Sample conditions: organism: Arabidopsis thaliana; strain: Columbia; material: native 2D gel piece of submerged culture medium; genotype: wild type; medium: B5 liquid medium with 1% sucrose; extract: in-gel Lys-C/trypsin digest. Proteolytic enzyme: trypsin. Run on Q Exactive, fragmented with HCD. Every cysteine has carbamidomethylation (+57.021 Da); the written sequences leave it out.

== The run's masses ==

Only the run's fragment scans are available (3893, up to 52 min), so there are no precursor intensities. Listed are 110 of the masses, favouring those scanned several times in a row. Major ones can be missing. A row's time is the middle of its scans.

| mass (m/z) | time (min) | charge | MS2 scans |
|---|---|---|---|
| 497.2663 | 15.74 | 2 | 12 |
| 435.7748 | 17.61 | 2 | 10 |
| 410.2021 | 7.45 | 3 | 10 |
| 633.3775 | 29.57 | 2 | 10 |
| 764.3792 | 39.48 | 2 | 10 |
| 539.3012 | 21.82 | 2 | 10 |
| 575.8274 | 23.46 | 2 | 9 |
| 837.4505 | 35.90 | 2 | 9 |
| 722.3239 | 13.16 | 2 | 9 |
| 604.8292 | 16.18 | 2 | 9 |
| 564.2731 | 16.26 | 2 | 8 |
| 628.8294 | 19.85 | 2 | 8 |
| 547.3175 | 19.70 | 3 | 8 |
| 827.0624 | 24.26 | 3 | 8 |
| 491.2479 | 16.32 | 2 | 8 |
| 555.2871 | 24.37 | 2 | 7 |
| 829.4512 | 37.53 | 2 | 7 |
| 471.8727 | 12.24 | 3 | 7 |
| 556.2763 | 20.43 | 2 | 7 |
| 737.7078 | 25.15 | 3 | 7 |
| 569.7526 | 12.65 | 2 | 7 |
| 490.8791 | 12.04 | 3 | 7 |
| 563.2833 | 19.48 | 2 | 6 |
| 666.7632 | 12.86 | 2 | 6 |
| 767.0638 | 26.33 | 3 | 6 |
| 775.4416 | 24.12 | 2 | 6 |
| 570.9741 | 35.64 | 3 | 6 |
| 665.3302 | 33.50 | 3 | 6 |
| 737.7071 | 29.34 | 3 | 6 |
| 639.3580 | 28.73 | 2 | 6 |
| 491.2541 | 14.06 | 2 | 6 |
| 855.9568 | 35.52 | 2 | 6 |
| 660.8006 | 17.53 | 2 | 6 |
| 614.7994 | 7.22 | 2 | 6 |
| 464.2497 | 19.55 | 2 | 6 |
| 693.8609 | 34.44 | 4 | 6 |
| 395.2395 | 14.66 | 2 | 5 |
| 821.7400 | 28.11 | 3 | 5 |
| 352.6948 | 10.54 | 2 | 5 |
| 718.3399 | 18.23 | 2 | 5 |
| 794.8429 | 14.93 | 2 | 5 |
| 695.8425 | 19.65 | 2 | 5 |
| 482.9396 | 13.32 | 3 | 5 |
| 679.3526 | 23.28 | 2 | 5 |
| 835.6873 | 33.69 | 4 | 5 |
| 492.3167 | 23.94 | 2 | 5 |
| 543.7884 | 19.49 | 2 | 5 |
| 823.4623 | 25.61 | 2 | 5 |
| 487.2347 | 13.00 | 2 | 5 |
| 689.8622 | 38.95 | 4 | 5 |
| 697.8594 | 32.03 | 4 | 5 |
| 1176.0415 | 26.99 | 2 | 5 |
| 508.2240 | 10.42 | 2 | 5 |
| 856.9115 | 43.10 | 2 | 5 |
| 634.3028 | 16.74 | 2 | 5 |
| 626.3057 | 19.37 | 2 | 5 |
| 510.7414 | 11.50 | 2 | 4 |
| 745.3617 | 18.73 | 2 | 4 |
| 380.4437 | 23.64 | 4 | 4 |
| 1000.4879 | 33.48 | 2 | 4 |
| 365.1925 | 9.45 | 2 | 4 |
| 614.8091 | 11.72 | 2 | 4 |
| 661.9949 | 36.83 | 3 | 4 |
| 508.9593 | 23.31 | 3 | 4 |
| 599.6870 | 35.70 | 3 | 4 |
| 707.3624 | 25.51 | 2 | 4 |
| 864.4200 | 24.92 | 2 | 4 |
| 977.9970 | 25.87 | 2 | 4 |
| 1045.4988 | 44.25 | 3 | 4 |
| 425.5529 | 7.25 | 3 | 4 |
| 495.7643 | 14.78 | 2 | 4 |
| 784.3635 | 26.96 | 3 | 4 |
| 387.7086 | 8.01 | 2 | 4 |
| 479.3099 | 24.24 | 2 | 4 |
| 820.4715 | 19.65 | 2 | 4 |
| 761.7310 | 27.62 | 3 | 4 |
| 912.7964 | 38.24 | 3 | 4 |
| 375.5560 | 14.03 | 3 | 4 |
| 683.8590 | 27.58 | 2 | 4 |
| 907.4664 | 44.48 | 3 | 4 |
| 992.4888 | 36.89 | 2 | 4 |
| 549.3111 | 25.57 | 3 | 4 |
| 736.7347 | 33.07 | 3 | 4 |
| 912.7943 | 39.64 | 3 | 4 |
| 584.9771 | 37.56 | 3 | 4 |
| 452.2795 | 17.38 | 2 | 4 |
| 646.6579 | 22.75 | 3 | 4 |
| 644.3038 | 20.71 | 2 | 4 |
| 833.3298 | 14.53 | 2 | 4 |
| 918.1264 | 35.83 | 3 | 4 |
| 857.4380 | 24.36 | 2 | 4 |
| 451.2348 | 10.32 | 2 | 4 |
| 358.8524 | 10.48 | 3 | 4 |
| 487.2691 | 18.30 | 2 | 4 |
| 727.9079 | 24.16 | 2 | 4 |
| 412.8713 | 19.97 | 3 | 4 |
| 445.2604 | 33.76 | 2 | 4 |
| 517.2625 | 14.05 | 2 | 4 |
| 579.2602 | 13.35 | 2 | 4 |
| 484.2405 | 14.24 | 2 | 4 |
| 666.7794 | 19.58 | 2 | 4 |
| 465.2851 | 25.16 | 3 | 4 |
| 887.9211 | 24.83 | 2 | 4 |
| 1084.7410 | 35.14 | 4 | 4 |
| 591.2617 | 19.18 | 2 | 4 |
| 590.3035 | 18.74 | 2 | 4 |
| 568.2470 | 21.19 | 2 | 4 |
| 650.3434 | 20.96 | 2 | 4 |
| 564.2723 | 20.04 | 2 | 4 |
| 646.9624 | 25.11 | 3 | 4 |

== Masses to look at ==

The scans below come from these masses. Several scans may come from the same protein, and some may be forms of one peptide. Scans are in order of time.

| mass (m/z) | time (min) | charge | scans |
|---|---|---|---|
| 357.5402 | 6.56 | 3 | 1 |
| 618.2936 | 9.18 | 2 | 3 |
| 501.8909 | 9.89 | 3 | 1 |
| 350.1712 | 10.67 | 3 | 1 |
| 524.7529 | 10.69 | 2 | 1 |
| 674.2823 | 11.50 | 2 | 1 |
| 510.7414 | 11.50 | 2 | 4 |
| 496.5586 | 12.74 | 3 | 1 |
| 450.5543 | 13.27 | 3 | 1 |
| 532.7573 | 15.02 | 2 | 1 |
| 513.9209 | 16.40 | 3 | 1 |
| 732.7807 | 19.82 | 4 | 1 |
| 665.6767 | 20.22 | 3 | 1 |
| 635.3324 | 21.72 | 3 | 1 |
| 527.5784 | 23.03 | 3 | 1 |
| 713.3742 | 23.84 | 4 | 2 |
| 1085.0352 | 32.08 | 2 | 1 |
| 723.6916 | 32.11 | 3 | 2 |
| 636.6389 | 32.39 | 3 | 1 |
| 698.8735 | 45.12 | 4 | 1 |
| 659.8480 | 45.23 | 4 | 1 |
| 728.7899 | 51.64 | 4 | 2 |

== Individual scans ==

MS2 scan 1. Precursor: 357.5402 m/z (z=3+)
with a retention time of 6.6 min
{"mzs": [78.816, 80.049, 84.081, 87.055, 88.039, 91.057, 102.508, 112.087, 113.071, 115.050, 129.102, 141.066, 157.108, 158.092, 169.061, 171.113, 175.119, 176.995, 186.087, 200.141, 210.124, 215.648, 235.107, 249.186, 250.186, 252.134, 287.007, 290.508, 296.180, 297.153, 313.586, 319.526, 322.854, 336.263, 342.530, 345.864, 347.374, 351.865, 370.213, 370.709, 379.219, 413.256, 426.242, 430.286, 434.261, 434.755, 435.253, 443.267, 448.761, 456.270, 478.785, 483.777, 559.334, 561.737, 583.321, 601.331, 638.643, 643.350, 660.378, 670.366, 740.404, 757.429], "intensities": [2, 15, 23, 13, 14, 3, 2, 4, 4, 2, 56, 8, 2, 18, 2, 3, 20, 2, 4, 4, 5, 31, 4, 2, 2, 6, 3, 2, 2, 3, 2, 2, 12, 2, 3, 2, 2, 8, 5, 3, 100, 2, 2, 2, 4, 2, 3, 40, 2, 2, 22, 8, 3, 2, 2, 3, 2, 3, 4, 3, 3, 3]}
Leading candidate: NAKPTEVRR (prob. 99%)
Peak assignments: 84.081 imm K-NH3 | 87.055 a1 | 112.087 imm R-NH3 | 157.108 y1-H2O | 158.092 a2 | 169.061 b2-NH3 | 175.119 y1 | 186.087 b2 | 200.141 int AK | 215.648 y3^2 | 297.153 b3-NH3 | 319.526 y8^3 | 351.865 precursor-NH3^3 | 370.213 y6-H2O^2 | 370.709 y6-NH3^2 | 379.219 y6^2 | 430.286 y3 | 434.261 y7-H2O^2 | 434.755 y7-NH3^2 | 443.267 y7^2 | 478.785 y8^2 | 559.334 y4 | 583.321 int PTEVR | 643.350 y5-NH3 | 660.378 y5 | 757.429 y6

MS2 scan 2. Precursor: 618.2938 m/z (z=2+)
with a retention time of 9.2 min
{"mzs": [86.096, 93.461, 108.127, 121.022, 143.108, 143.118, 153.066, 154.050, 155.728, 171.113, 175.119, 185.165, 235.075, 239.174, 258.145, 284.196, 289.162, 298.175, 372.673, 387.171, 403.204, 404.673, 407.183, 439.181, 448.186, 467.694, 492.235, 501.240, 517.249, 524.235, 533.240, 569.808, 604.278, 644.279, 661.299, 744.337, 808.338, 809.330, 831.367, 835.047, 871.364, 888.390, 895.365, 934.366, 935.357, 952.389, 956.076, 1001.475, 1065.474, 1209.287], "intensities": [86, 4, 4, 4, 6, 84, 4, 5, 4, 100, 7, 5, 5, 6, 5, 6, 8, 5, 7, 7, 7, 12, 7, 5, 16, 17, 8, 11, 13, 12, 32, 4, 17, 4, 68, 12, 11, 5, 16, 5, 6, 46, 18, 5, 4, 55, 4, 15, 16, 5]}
Leading candidate: AVLGSM[Oxidation]GSNNNR (prob. 99%)
Peak assignments: 86.096 imm L/I | 143.118 a2 | 171.113 b2 | 175.119 y1 | 235.075 int SM[Oxidation] | 258.145 int LGS | 284.196 b3 | 289.162 y2 | 372.673 y7-CH4SO^2 | 403.204 y3 | 404.673 y7^2 | 439.181 y8-H2O^2 | 448.186 y8^2 | 467.694 y9-H2O^2 | 501.240 y10-CH4SO^2 | 517.249 y4 | 524.235 y10-H2O^2 | 533.240 y10^2 | 604.278 y5 | 644.279 y6-NH3 | 661.299 y6 | 744.337 y7-CH4SO | 808.338 y7 | 831.367 y8-CH4SO | 888.390 y9-CH4SO | 895.365 y8 | 935.357 y9-NH3 | 952.389 y9 | 1001.475 y10-CH4SO | 1065.474 y10

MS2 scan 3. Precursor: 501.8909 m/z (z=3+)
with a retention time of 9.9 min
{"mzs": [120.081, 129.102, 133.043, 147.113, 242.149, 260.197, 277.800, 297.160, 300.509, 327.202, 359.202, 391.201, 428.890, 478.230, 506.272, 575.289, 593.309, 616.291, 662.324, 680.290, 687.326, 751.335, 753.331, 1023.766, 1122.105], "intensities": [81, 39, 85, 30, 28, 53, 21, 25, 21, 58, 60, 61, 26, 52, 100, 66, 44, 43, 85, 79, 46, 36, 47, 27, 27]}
Leading candidate: RTTFSCASDSPM[Oxidation]K (prob. 99%)
Peak assignments: 120.081 imm F | 129.102 y1-H2O | 133.043 imm C(cam) | 147.113 y1 | 297.160 b5^2 | 327.202 y3-CH4SO | 359.202 b3 | 391.201 y3 | 478.230 y4 | 506.272 b4 | 575.289 b5-H2O | 593.309 b5 | 616.291 y6-CH4SO | 680.290 y6 | 687.326 y7-CH4SO | 751.335 y7 | 753.331 b6

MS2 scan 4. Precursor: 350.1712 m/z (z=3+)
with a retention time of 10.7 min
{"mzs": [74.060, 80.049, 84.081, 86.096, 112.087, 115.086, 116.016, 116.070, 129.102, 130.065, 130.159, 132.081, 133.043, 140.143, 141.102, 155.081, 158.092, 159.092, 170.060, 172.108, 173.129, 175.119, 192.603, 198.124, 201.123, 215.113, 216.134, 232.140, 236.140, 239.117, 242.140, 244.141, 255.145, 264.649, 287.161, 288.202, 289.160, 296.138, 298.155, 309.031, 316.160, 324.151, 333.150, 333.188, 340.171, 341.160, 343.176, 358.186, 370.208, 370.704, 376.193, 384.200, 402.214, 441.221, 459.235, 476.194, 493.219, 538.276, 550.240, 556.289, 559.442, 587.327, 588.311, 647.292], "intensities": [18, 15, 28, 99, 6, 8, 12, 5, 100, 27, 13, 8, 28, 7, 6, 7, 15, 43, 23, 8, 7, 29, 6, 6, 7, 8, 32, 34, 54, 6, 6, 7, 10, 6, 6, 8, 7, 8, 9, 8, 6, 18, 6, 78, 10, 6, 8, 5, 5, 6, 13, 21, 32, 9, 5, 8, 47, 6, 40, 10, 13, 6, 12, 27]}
Leading candidate: SKWPGCTGR (prob. 98%)
Peak assignments: 74.060 imm T | 84.081 imm K-NH3 | 112.087 imm R-NH3 | 133.043 imm C(cam) | 155.081 int PG | 158.092 y1-NH3 | 159.092 imm W | 175.119 y1 | 192.603 b3-H2O^2 | 198.124 b2-H2O | 215.113 y2-NH3 | 216.134 b2 | 232.140 y2 | 316.160 y3-NH3 | 324.151 y6^2 | 333.188 y3 | 341.160 int WPG | 384.200 b3-H2O | 402.214 b3 | 476.194 y4-NH3 | 493.219 y4 | 538.276 b5-H2O | 550.240 y5 | 556.289 b5 | 647.292 y6

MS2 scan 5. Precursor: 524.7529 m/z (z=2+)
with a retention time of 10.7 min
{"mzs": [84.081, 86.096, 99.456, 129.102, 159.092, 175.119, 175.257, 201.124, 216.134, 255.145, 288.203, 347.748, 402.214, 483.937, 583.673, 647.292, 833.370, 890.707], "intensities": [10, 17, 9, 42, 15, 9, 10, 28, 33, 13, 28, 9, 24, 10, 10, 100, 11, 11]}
Same neutral mass as scan 4, at another charge and at about the same time. The peaks in common include scan 4's b2, b3, y1 and y6.
Leading candidate: SKWPGCTGR (prob. 90%)
Peak assignments: 84.081 imm K-NH3 | 159.092 imm W | 175.119 y1 | 216.134 b2 | 402.214 b3 | 647.292 y6 | 833.370 y7

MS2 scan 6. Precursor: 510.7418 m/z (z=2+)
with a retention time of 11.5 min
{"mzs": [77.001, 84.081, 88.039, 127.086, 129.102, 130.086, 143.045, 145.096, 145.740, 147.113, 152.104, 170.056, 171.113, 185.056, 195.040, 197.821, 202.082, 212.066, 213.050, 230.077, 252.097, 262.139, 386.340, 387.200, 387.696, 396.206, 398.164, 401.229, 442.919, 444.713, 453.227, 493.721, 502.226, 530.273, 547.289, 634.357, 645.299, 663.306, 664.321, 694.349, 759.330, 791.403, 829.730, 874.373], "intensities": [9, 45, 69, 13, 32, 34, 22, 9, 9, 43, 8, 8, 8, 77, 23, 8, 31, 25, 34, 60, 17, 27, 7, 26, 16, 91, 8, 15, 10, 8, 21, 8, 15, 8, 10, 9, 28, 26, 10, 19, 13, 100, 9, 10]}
Leading candidate: DNPFREDK (prob. 99%)
Peak assignments: 84.081 imm K-NH3 | 88.039 a1 | 129.102 y1-H2O | 130.086 y1-NH3 | 147.113 y1 | 202.082 a2 | 212.066 b2-H2O | 213.050 b2-NH3 | 230.077 b2 | 262.139 y2 | 387.200 y6-H2O^2 | 387.696 y6-NH3^2 | 396.206 y6^2 | 401.229 int PFR | 444.713 y7-NH3^2 | 453.227 y7^2 | 502.226 precursor-NH3^2 | 530.273 int PFRE | 547.289 y4 | 645.299 int PFRED | 694.349 y5 | 759.330 b6 | 791.403 y6 | 874.373 b7

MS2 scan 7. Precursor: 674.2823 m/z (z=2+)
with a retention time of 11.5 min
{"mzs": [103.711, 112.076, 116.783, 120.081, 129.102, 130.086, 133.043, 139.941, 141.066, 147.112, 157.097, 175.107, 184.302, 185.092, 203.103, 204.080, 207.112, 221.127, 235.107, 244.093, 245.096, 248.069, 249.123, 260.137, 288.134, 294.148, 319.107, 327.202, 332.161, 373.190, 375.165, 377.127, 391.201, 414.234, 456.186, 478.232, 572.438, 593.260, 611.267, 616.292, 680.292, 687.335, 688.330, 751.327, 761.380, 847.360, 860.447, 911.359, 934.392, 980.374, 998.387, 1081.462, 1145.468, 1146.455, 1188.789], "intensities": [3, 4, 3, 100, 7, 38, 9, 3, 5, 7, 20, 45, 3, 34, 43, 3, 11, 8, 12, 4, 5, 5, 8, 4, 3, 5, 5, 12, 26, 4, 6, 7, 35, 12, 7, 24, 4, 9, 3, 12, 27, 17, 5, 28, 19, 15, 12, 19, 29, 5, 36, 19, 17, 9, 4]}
Relative to scan 3, this peptide measures about 156.10 Da lighter. Shared peaks include that scan's y1, y3, y4, y6 and y7. Moved by the same mass: that scan's b3 to 203.103 (b2 here).
Leading candidate: TTFSCASDSPM[Oxidation]K (prob. 99%)
Peak assignments: 120.081 imm F | 129.102 y1-H2O | 130.086 y1-NH3 | 133.043 imm C(cam) | 147.112 y1 | 175.107 a2 | 185.092 b2-H2O | 203.103 b2 | 207.112 int FS-CO | 221.127 int TF-CO | 235.107 int FS | 245.096 int PM[Oxidation] | 248.069 int SC | 249.123 int TF | 294.148 y2 | 319.107 int SCA | 327.202 y3-CH4SO | 332.161 b3-H2O | 373.190 y3-H2O | 391.201 y3 | 414.234 y4-CH4SO | 456.186 y8^2 | 478.232 y4 | 593.260 y5 | 616.292 y6-CH4SO | 680.292 y6 | 687.335 y7-CH4SO | 751.327 y7 | 847.360 y8-CH4SO | 911.359 y8 | 934.392 y9-CH4SO | 980.374 y9-H2O | 998.387 y9 | 1081.462 y10-CH4SO | 1145.468 y10

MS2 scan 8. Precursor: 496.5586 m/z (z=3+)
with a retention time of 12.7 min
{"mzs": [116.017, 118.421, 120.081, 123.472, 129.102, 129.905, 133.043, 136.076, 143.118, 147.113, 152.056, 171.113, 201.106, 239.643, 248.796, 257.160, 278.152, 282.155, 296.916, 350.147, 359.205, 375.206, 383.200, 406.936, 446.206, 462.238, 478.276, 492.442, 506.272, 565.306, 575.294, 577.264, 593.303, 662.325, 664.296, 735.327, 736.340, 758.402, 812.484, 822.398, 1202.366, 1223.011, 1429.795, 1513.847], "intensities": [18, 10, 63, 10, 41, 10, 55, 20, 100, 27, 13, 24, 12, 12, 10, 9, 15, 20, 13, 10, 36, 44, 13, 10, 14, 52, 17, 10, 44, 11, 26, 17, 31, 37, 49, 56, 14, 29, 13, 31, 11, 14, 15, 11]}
Against scan 3, the neutral mass is about 16.00 Da lighter. Shared peaks include that scan's b3, b4, b5 and y1. Shifted by that mass: scan 3's y3 to 375.206, y4 to 462.238, y6 to 664.296, y7 to 735.327.
Leading candidate: RTTFSCASDSPMK (prob. 99%)
Peak assignments: 120.081 imm F | 129.102 y1-H2O | 133.043 imm C(cam) | 147.113 y1 | 278.152 y2 | 359.205 b3 | 375.206 y3 | 462.238 y4 | 478.276 a4 | 506.272 b4 | 565.306 a5 | 575.294 b5-H2O | 577.264 y5 | 593.303 b5 | 664.296 y6 | 735.327 y7

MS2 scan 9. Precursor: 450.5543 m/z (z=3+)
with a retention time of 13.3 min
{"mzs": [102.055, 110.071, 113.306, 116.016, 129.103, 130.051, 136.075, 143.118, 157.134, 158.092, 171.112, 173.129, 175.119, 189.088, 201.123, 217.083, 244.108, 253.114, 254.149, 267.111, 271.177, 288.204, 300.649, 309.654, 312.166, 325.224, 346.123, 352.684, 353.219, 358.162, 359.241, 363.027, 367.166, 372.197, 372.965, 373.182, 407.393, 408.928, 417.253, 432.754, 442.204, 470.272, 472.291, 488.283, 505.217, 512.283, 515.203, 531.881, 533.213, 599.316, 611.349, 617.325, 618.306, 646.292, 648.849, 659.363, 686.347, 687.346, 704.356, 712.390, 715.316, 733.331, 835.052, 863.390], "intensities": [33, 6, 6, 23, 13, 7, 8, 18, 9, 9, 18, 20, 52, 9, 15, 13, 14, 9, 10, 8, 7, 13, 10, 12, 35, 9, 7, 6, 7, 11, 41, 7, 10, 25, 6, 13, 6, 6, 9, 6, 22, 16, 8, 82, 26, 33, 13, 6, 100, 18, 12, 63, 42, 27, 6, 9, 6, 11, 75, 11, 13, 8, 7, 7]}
Leading candidate: ERSCISEEALR (prob. 99%)
Peak assignments: 102.055 a1 | 158.092 y1-NH3 | 173.129 int IS-CO | 175.119 y1 | 189.088 int SE-CO | 201.123 int IS | 217.083 int SE | 267.111 b4^2 | 271.177 y2-NH3 | 288.204 y2 | 300.649 y5-NH3^2 | 346.123 int SEE | 352.684 y6^2 | 358.162 b6-H2O^2 | 359.241 y3 | 367.166 b6^2 | 373.182 b3 | 470.272 y4-H2O | 488.283 y4 | 505.217 a4 | 515.203 b4-H2O | 533.213 b4 | 599.316 y5-H2O | 617.325 y5 | 618.306 a5 | 646.292 b5 | 686.347 y6-H2O | 704.356 y6 | 715.316 b6-H2O | 733.331 b6

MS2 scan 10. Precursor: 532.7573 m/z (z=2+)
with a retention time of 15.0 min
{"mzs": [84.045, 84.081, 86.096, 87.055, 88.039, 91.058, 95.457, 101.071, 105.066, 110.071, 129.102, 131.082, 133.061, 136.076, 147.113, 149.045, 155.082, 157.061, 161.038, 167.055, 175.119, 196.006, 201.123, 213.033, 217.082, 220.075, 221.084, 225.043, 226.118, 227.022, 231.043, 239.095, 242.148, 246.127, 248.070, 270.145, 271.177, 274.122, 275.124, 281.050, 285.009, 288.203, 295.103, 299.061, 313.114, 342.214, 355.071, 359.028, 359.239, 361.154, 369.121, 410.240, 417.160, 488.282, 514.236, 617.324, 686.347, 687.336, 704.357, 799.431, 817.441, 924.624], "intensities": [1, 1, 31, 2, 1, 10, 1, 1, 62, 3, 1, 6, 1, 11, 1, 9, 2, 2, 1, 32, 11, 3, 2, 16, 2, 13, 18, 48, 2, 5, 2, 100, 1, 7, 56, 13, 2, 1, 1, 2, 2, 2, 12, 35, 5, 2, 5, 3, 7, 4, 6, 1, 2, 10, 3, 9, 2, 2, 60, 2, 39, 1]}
Against scan 9, this peptide measures about 285.14 Da lighter. The peaks in common include scan 9's y1, y2, y3, y4, y5 and y6. Moved by the same mass: scan 9's b4 to 248.070 (b2 here), b5 to 361.154 (b3 here).
Leading candidate: SCISEEALR (prob. 99%)
Peak assignments: 84.045 imm E-H2O | 86.096 imm L/I | 175.119 y1 | 220.075 a2 | 248.070 b2 | 271.177 y2-NH3 | 288.203 y2 | 342.214 y3-NH3 | 359.239 y3 | 361.154 b3 | 417.160 int SEEA | 488.282 y4 | 617.324 y5 | 686.347 y6-H2O | 687.336 y6-NH3 | 704.357 y6 | 799.431 y7-H2O | 817.441 y7

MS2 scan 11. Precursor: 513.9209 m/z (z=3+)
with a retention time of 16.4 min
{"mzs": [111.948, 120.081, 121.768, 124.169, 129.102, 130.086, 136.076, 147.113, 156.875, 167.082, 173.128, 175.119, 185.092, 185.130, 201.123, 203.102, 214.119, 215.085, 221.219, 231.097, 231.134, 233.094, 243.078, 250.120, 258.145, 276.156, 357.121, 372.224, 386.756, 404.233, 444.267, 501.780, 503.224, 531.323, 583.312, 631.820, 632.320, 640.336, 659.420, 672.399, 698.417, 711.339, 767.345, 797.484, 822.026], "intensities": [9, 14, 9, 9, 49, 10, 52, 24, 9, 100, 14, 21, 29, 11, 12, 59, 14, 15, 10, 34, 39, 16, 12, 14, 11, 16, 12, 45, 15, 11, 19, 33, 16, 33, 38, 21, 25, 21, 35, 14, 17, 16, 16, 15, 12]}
Leading candidate: EMNYDDLKKVER (prob. 99%)
Peak assignments: 136.076 imm Y | 175.119 y1 | 233.094 a2 | 243.078 b2-H2O | 357.121 b3-H2O | 386.756 y6^2 | 444.267 y7^2 | 501.780 y8^2 | 531.323 y4 | 583.312 y9^2 | 631.820 y10-NH3^2 | 632.320 y10-NH3^2 isotope | 640.336 y10^2 | 659.420 y5

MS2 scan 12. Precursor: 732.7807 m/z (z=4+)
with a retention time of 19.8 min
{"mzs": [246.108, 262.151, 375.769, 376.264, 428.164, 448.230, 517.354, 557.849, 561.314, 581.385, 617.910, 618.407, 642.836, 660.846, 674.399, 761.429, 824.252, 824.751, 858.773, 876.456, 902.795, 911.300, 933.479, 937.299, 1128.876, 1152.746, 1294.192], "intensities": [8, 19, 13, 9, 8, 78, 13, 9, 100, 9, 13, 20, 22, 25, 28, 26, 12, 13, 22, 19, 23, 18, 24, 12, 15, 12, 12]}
Leading candidate: M[Oxidation]NRDDDDDDDHDGDSSSSGDSLLWSR (prob. 90%)
Peak assignments: 262.151 y2 | 448.230 y3 | 561.314 y4 | 674.399 y5 | 761.429 y6 | 824.252 b14^2 | 824.751 b14^2 isotope | 858.773 b15-H2O^2 | 876.456 y7 | 933.479 y8

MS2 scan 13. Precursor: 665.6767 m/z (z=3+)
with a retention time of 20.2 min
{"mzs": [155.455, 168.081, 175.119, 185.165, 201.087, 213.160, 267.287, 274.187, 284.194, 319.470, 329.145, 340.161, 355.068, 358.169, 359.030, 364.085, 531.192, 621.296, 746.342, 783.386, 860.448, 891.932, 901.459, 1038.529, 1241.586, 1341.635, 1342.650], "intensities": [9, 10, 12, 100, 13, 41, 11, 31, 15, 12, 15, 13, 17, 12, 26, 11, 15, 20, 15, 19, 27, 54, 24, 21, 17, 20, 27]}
Leading candidate: IVAEQLTSDHNAALEEVR (prob. 90%)
Peak assignments: 175.119 y1 | 185.165 a2 | 201.087 int AE | 213.160 b2 | 274.187 y2 | 284.194 b3 | 329.145 int AEQ | 783.386 y14-NH3^2 | 891.932 y16^2 | 1038.529 y9 | 1341.635 y12 | 1342.650 y12 isotope

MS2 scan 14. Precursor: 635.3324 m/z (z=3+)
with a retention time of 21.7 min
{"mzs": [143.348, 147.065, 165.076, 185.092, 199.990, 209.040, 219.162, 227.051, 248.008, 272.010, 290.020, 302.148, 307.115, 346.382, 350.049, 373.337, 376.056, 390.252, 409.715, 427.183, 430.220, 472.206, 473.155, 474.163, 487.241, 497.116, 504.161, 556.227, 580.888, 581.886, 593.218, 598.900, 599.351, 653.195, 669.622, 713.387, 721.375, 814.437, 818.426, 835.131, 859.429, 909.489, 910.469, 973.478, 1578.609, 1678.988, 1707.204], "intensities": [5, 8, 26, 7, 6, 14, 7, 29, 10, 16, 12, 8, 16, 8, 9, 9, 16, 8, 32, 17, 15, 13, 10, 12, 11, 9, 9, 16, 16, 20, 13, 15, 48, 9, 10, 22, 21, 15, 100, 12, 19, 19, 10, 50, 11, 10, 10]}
Leading candidate: IM[Oxidation]RLDVDNIPSASEISK (prob. 90%)
Peak assignments: 409.715 y8^2 | 430.220 b7^2 | 472.206 int PSASE | 487.241 b8^2 | 721.375 y7 | 818.426 y8 | 859.429 b7 | 973.478 b8

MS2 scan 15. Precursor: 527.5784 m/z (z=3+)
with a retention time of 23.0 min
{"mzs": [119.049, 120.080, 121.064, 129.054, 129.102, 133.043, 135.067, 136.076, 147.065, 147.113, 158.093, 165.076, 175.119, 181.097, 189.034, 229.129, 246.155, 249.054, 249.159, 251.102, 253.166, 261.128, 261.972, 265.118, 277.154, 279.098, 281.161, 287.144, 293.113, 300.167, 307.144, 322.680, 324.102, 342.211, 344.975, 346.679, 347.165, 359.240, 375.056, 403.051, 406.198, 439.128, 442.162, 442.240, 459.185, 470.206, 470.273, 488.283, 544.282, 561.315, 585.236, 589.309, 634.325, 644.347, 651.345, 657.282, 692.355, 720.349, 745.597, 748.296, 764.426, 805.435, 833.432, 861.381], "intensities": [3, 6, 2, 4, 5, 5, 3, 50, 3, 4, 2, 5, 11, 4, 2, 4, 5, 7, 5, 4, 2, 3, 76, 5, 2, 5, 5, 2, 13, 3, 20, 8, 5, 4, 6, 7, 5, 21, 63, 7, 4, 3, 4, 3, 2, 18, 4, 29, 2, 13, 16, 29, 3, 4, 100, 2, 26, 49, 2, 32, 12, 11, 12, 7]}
Leading candidate: IRDGFMIYDYCK (prob. 99%)
Peak assignments: 120.080 imm F | 129.102 y1-H2O | 133.043 imm C(cam) | 136.076 imm Y | 147.113 y1 | 253.166 b2-NH3 | 307.144 y2 | 439.128 int DYC | 442.162 int YDY | 442.240 b4 | 470.206 y3 | 561.315 a5 | 585.236 y4 | 589.309 b5 | 692.355 a6 | 720.349 b6 | 748.296 y5 | 805.435 a7 | 833.432 b7 | 861.381 y6

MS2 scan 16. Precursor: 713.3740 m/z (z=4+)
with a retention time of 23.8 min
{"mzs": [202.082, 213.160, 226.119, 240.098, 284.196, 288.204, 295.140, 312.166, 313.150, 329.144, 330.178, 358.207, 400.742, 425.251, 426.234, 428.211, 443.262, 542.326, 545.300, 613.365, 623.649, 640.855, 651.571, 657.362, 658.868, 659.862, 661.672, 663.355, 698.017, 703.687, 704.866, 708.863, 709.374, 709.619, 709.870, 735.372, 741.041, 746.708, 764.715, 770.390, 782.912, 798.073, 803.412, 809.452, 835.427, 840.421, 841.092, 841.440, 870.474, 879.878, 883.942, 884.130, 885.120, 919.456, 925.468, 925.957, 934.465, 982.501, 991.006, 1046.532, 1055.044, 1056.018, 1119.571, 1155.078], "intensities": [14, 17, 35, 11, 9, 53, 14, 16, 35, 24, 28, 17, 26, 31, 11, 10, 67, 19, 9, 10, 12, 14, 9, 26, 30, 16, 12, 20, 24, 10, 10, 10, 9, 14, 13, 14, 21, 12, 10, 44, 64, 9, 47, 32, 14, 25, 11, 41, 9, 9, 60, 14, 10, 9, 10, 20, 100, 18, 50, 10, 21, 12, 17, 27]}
Leading candidate: SNKIVAEQLTSDHNAALEEVRQELR (prob. 99%)
Peak assignments: 202.082 b2 | 213.160 int IV | 284.196 int IVA | 288.204 y2 | 312.166 b3-H2O | 313.150 b3-NH3 | 329.144 int AEQ | 330.178 b3 | 400.742 y6^2 | 425.251 b4-H2O | 426.234 b4-NH3 | 428.211 int VAEQ | 443.262 b4 | 542.326 b5 | 545.300 y4 | 613.365 b6 | 657.362 y11^2 | 703.687 y18^3 | 708.863 precursor-H2O^4 | 746.708 y19^3 | 770.390 y20^3 | 782.912 y13^2 | 803.412 y21^3 | 840.421 b16^2 | 870.474 b8 | 883.942 y15^2 | 925.468 y16-H2O^2 | 925.957 y16-NH3^2 | 934.465 y16^2 | 982.501 y17-NH3^2 | 991.006 y17^2 | 1046.532 y18-NH3^2 | 1055.044 y18^2 | 1119.571 y19^2 | 1155.078 y20^2

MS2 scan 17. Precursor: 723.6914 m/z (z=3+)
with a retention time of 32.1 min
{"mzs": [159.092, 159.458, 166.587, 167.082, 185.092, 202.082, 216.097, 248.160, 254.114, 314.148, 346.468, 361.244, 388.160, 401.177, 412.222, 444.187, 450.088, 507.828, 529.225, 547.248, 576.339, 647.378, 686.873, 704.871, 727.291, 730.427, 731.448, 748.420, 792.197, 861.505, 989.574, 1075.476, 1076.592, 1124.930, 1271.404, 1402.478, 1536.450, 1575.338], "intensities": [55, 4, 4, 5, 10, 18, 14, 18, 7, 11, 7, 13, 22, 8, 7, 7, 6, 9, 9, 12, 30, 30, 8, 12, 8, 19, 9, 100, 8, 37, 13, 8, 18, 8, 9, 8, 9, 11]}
Leading candidate: SNWWTSPSFSQLTASQLTK (prob. 99%)
Peak assignments: 159.092 imm W | 167.082 int SP-H2O | 185.092 int SP | 202.082 b2 | 216.097 int SQ | 248.160 y2 | 361.244 y3 | 388.160 b3 | 547.248 int PSFSQ | 576.339 y5 | 647.378 y6 | 748.420 y7 | 861.505 y8 | 989.574 y9 | 1075.476 b9-H2O | 1076.592 y10

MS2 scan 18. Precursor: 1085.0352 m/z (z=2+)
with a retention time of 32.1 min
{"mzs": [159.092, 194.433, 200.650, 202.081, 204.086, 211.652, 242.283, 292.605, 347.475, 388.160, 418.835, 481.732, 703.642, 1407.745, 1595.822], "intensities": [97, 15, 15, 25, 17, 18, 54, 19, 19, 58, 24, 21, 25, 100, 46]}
Leading candidate: SNWWTSPSFSQLTASQLTK (prob. 60%)
Peak assignments: 159.092 imm W | 202.081 b2 | 388.160 b3 | 1407.745 y13 | 1595.822 y15

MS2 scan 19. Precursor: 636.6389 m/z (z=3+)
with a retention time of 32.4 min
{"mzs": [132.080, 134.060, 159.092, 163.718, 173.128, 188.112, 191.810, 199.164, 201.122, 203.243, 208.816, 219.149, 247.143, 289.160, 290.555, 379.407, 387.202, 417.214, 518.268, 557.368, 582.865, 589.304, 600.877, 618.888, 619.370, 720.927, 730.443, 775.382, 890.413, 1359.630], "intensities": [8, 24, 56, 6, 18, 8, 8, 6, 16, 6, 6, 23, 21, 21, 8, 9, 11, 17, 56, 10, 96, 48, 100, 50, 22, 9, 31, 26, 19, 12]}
Leading candidate: VFASLWNAEDWATQGGR (prob. 90%)
Peak assignments: 159.092 imm W | 219.149 a2 | 247.143 b2 | 289.160 y3 | 387.202 b4-H2O | 417.214 y4 | 518.268 y5 | 589.304 y6 | 775.382 y7 | 890.413 y8

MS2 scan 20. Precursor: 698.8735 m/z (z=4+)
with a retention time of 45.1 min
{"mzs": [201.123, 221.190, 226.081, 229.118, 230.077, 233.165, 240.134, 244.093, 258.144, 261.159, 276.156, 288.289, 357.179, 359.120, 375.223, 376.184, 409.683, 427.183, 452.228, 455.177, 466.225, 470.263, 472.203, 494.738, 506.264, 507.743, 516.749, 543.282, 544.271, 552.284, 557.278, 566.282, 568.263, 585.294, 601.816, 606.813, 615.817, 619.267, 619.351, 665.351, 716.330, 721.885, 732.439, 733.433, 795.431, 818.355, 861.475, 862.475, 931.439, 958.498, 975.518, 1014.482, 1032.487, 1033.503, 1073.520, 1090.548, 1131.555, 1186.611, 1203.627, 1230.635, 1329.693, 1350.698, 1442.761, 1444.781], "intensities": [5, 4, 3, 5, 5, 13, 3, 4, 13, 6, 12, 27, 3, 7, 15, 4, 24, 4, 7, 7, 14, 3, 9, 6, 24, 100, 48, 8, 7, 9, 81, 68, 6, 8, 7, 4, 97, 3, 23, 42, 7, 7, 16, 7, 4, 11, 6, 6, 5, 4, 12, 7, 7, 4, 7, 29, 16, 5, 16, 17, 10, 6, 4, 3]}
Leading candidate: RFFHDDITVVVIFIDNELLMVEK (prob. 99%)
Peak assignments: 201.123 int TV | 226.081 int NE-H2O | 229.118 int DI | 230.077 int DN | 233.165 int IF-CO | 244.093 int NE | 258.144 y2-H2O | 261.159 int IF | 276.156 y2 | 357.179 int NEL | 359.120 int DNE | 375.223 y3 | 376.184 int FID | 409.683 b6^2 | 466.225 b7^2 | 470.263 int NELL | 472.203 int IDNE | 506.264 y4 | 507.743 b8-H2O^2 | 516.749 b8^2 | 557.278 b9-H2O^2 | 566.282 b9^2 | 606.813 b10-H2O^2 | 615.817 b10^2 | 619.351 y5 | 665.351 b11^2 | 721.885 b12^2 | 732.439 y6 | 795.431 b13^2 | 818.355 b6 | 861.475 y7 | 862.475 y7 isotope | 931.439 b7 | 958.498 y8-NH3 | 975.518 y8 | 1014.482 b8-H2O | 1032.487 b8 | 1073.520 y9-NH3 | 1090.548 y9 | 1131.555 b9 | 1186.611 y10-NH3 | 1203.627 y10 | 1230.635 b10 | 1329.693 b11 | 1350.698 y11

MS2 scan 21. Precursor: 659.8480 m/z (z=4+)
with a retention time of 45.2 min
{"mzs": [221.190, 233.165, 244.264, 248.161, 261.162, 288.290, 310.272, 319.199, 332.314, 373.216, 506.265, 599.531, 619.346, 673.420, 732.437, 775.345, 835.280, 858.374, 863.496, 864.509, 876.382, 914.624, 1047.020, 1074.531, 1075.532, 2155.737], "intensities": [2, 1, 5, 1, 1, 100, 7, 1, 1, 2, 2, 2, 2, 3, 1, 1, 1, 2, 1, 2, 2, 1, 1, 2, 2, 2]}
Relative to scan 20, the neutral mass is about 156.10 Da lighter. The peaks in common include scan 20's y4, y5 and y6. Shifted by that mass: that scan's b7 to 775.345 (b6 here), b8 to 876.382 (b7 here), b10 to 1074.531 (b9 here).
Leading candidate: FFHDDITVVVIFIDNELLMVEK (prob. 90%)
Peak assignments: 506.265 y4 | 619.346 y5 | 732.437 y6 | 775.345 b6 | 858.374 b7-H2O | 876.382 b7 | 1074.531 b9 | 1075.532 b9 isotope

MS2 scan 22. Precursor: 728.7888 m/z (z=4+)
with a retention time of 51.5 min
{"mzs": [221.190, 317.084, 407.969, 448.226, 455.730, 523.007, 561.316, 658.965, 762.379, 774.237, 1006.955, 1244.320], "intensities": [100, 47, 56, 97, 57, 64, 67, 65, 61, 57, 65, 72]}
Leading candidate: MNRDDDDDDDHDGDSSSSGDSLLWSR (prob. 60%)
Peak assignments: 448.226 y3 | 561.316 y4

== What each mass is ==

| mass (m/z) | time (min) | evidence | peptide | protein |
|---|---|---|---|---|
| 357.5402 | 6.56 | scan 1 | NAKPTEVRR | HIPL1 |
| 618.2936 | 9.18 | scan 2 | AVLGSM[Oxidation]GSNNNR | PP2C68 |
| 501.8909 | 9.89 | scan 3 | RTTFSCASDSPM[Oxidation]K | HIPL1 |
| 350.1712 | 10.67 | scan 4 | SKWPGCTGR | HIPL1 |
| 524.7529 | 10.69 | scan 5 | SKWPGCTGR | HIPL1 |
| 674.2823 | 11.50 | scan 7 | TTFSCASDSPM[Oxidation]K | HIPL1 |
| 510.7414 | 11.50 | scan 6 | DNPFREDK | HIPL1 |
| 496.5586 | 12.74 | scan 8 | RTTFSCASDSPMK | HIPL1 |
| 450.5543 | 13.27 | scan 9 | ERSCISEEALR | PP2C68 |
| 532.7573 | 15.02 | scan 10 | SCISEEALR | PP2C68 |
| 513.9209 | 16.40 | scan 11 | EMNYDDLKKVER | PP2C68 |
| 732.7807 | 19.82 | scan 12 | M[Oxidation]NRDDDDDDDHDGDSSSSGDSLLWSR | PP2C68 |
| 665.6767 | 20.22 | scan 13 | IVAEQLTSDHNAALEEVR | PP2C68 |
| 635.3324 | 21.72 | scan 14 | IM[Oxidation]RLDVDNIPSASEISK | HIPL1 |
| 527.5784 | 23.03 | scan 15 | IRDGFMIYDYCK | XTH26 |
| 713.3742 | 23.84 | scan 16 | SNKIVAEQLTSDHNAALEEVRQELR | PP2C68 |
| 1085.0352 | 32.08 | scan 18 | SNWWTSPSFSQLTASQLTK (uncertain) | XTH26, if the peptide is right |
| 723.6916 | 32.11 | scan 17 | SNWWTSPSFSQLTASQLTK | XTH26 |
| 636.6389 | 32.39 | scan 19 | VFASLWNAEDWATQGGR | XTH26 |
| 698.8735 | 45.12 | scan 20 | RFFHDDITVVVIFIDNELLMVEK | PP2C68 |
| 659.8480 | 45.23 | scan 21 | FFHDDITVVVIFIDNELLMVEK | PP2C68 |
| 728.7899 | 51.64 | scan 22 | MNRDDDDDDDHDGDSSSSGDSLLWSR (uncertain) | PP2C68, if the peptide is right |

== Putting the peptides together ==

- Scans 1, 3, 4, 5, 6, 7, 8 and 14: 6 peptides of HIPL1 protein (HIPL1, Q9SSG3, Arabidopsis thaliana). These scans cover residues 294-302, 348-356, 407-423, 435-442 and 585-597 of its 695 residues.
- Scans 2, 9, 10, 11, 12, 13, 16, 20 and 21: 9 peptides of Probable protein phosphatase 2C 68 (PP2C68, Q84JD5, Arabidopsis thaliana). These scans cover residues 22-47, 112-122, 173-209, 331-342 and 346-368 of its 393 residues. Scan 22 may belong here too.
- Scans 15, 17 and 19: 3 peptides of Probable xyloglucan endotransglucosylase/hydrolase protein 26 (XTH26, Q9SVV2, Arabidopsis thaliana). These scans cover residues 185-201, 241-259 and 263-274 of its 292 residues. Scan 18 may belong here too.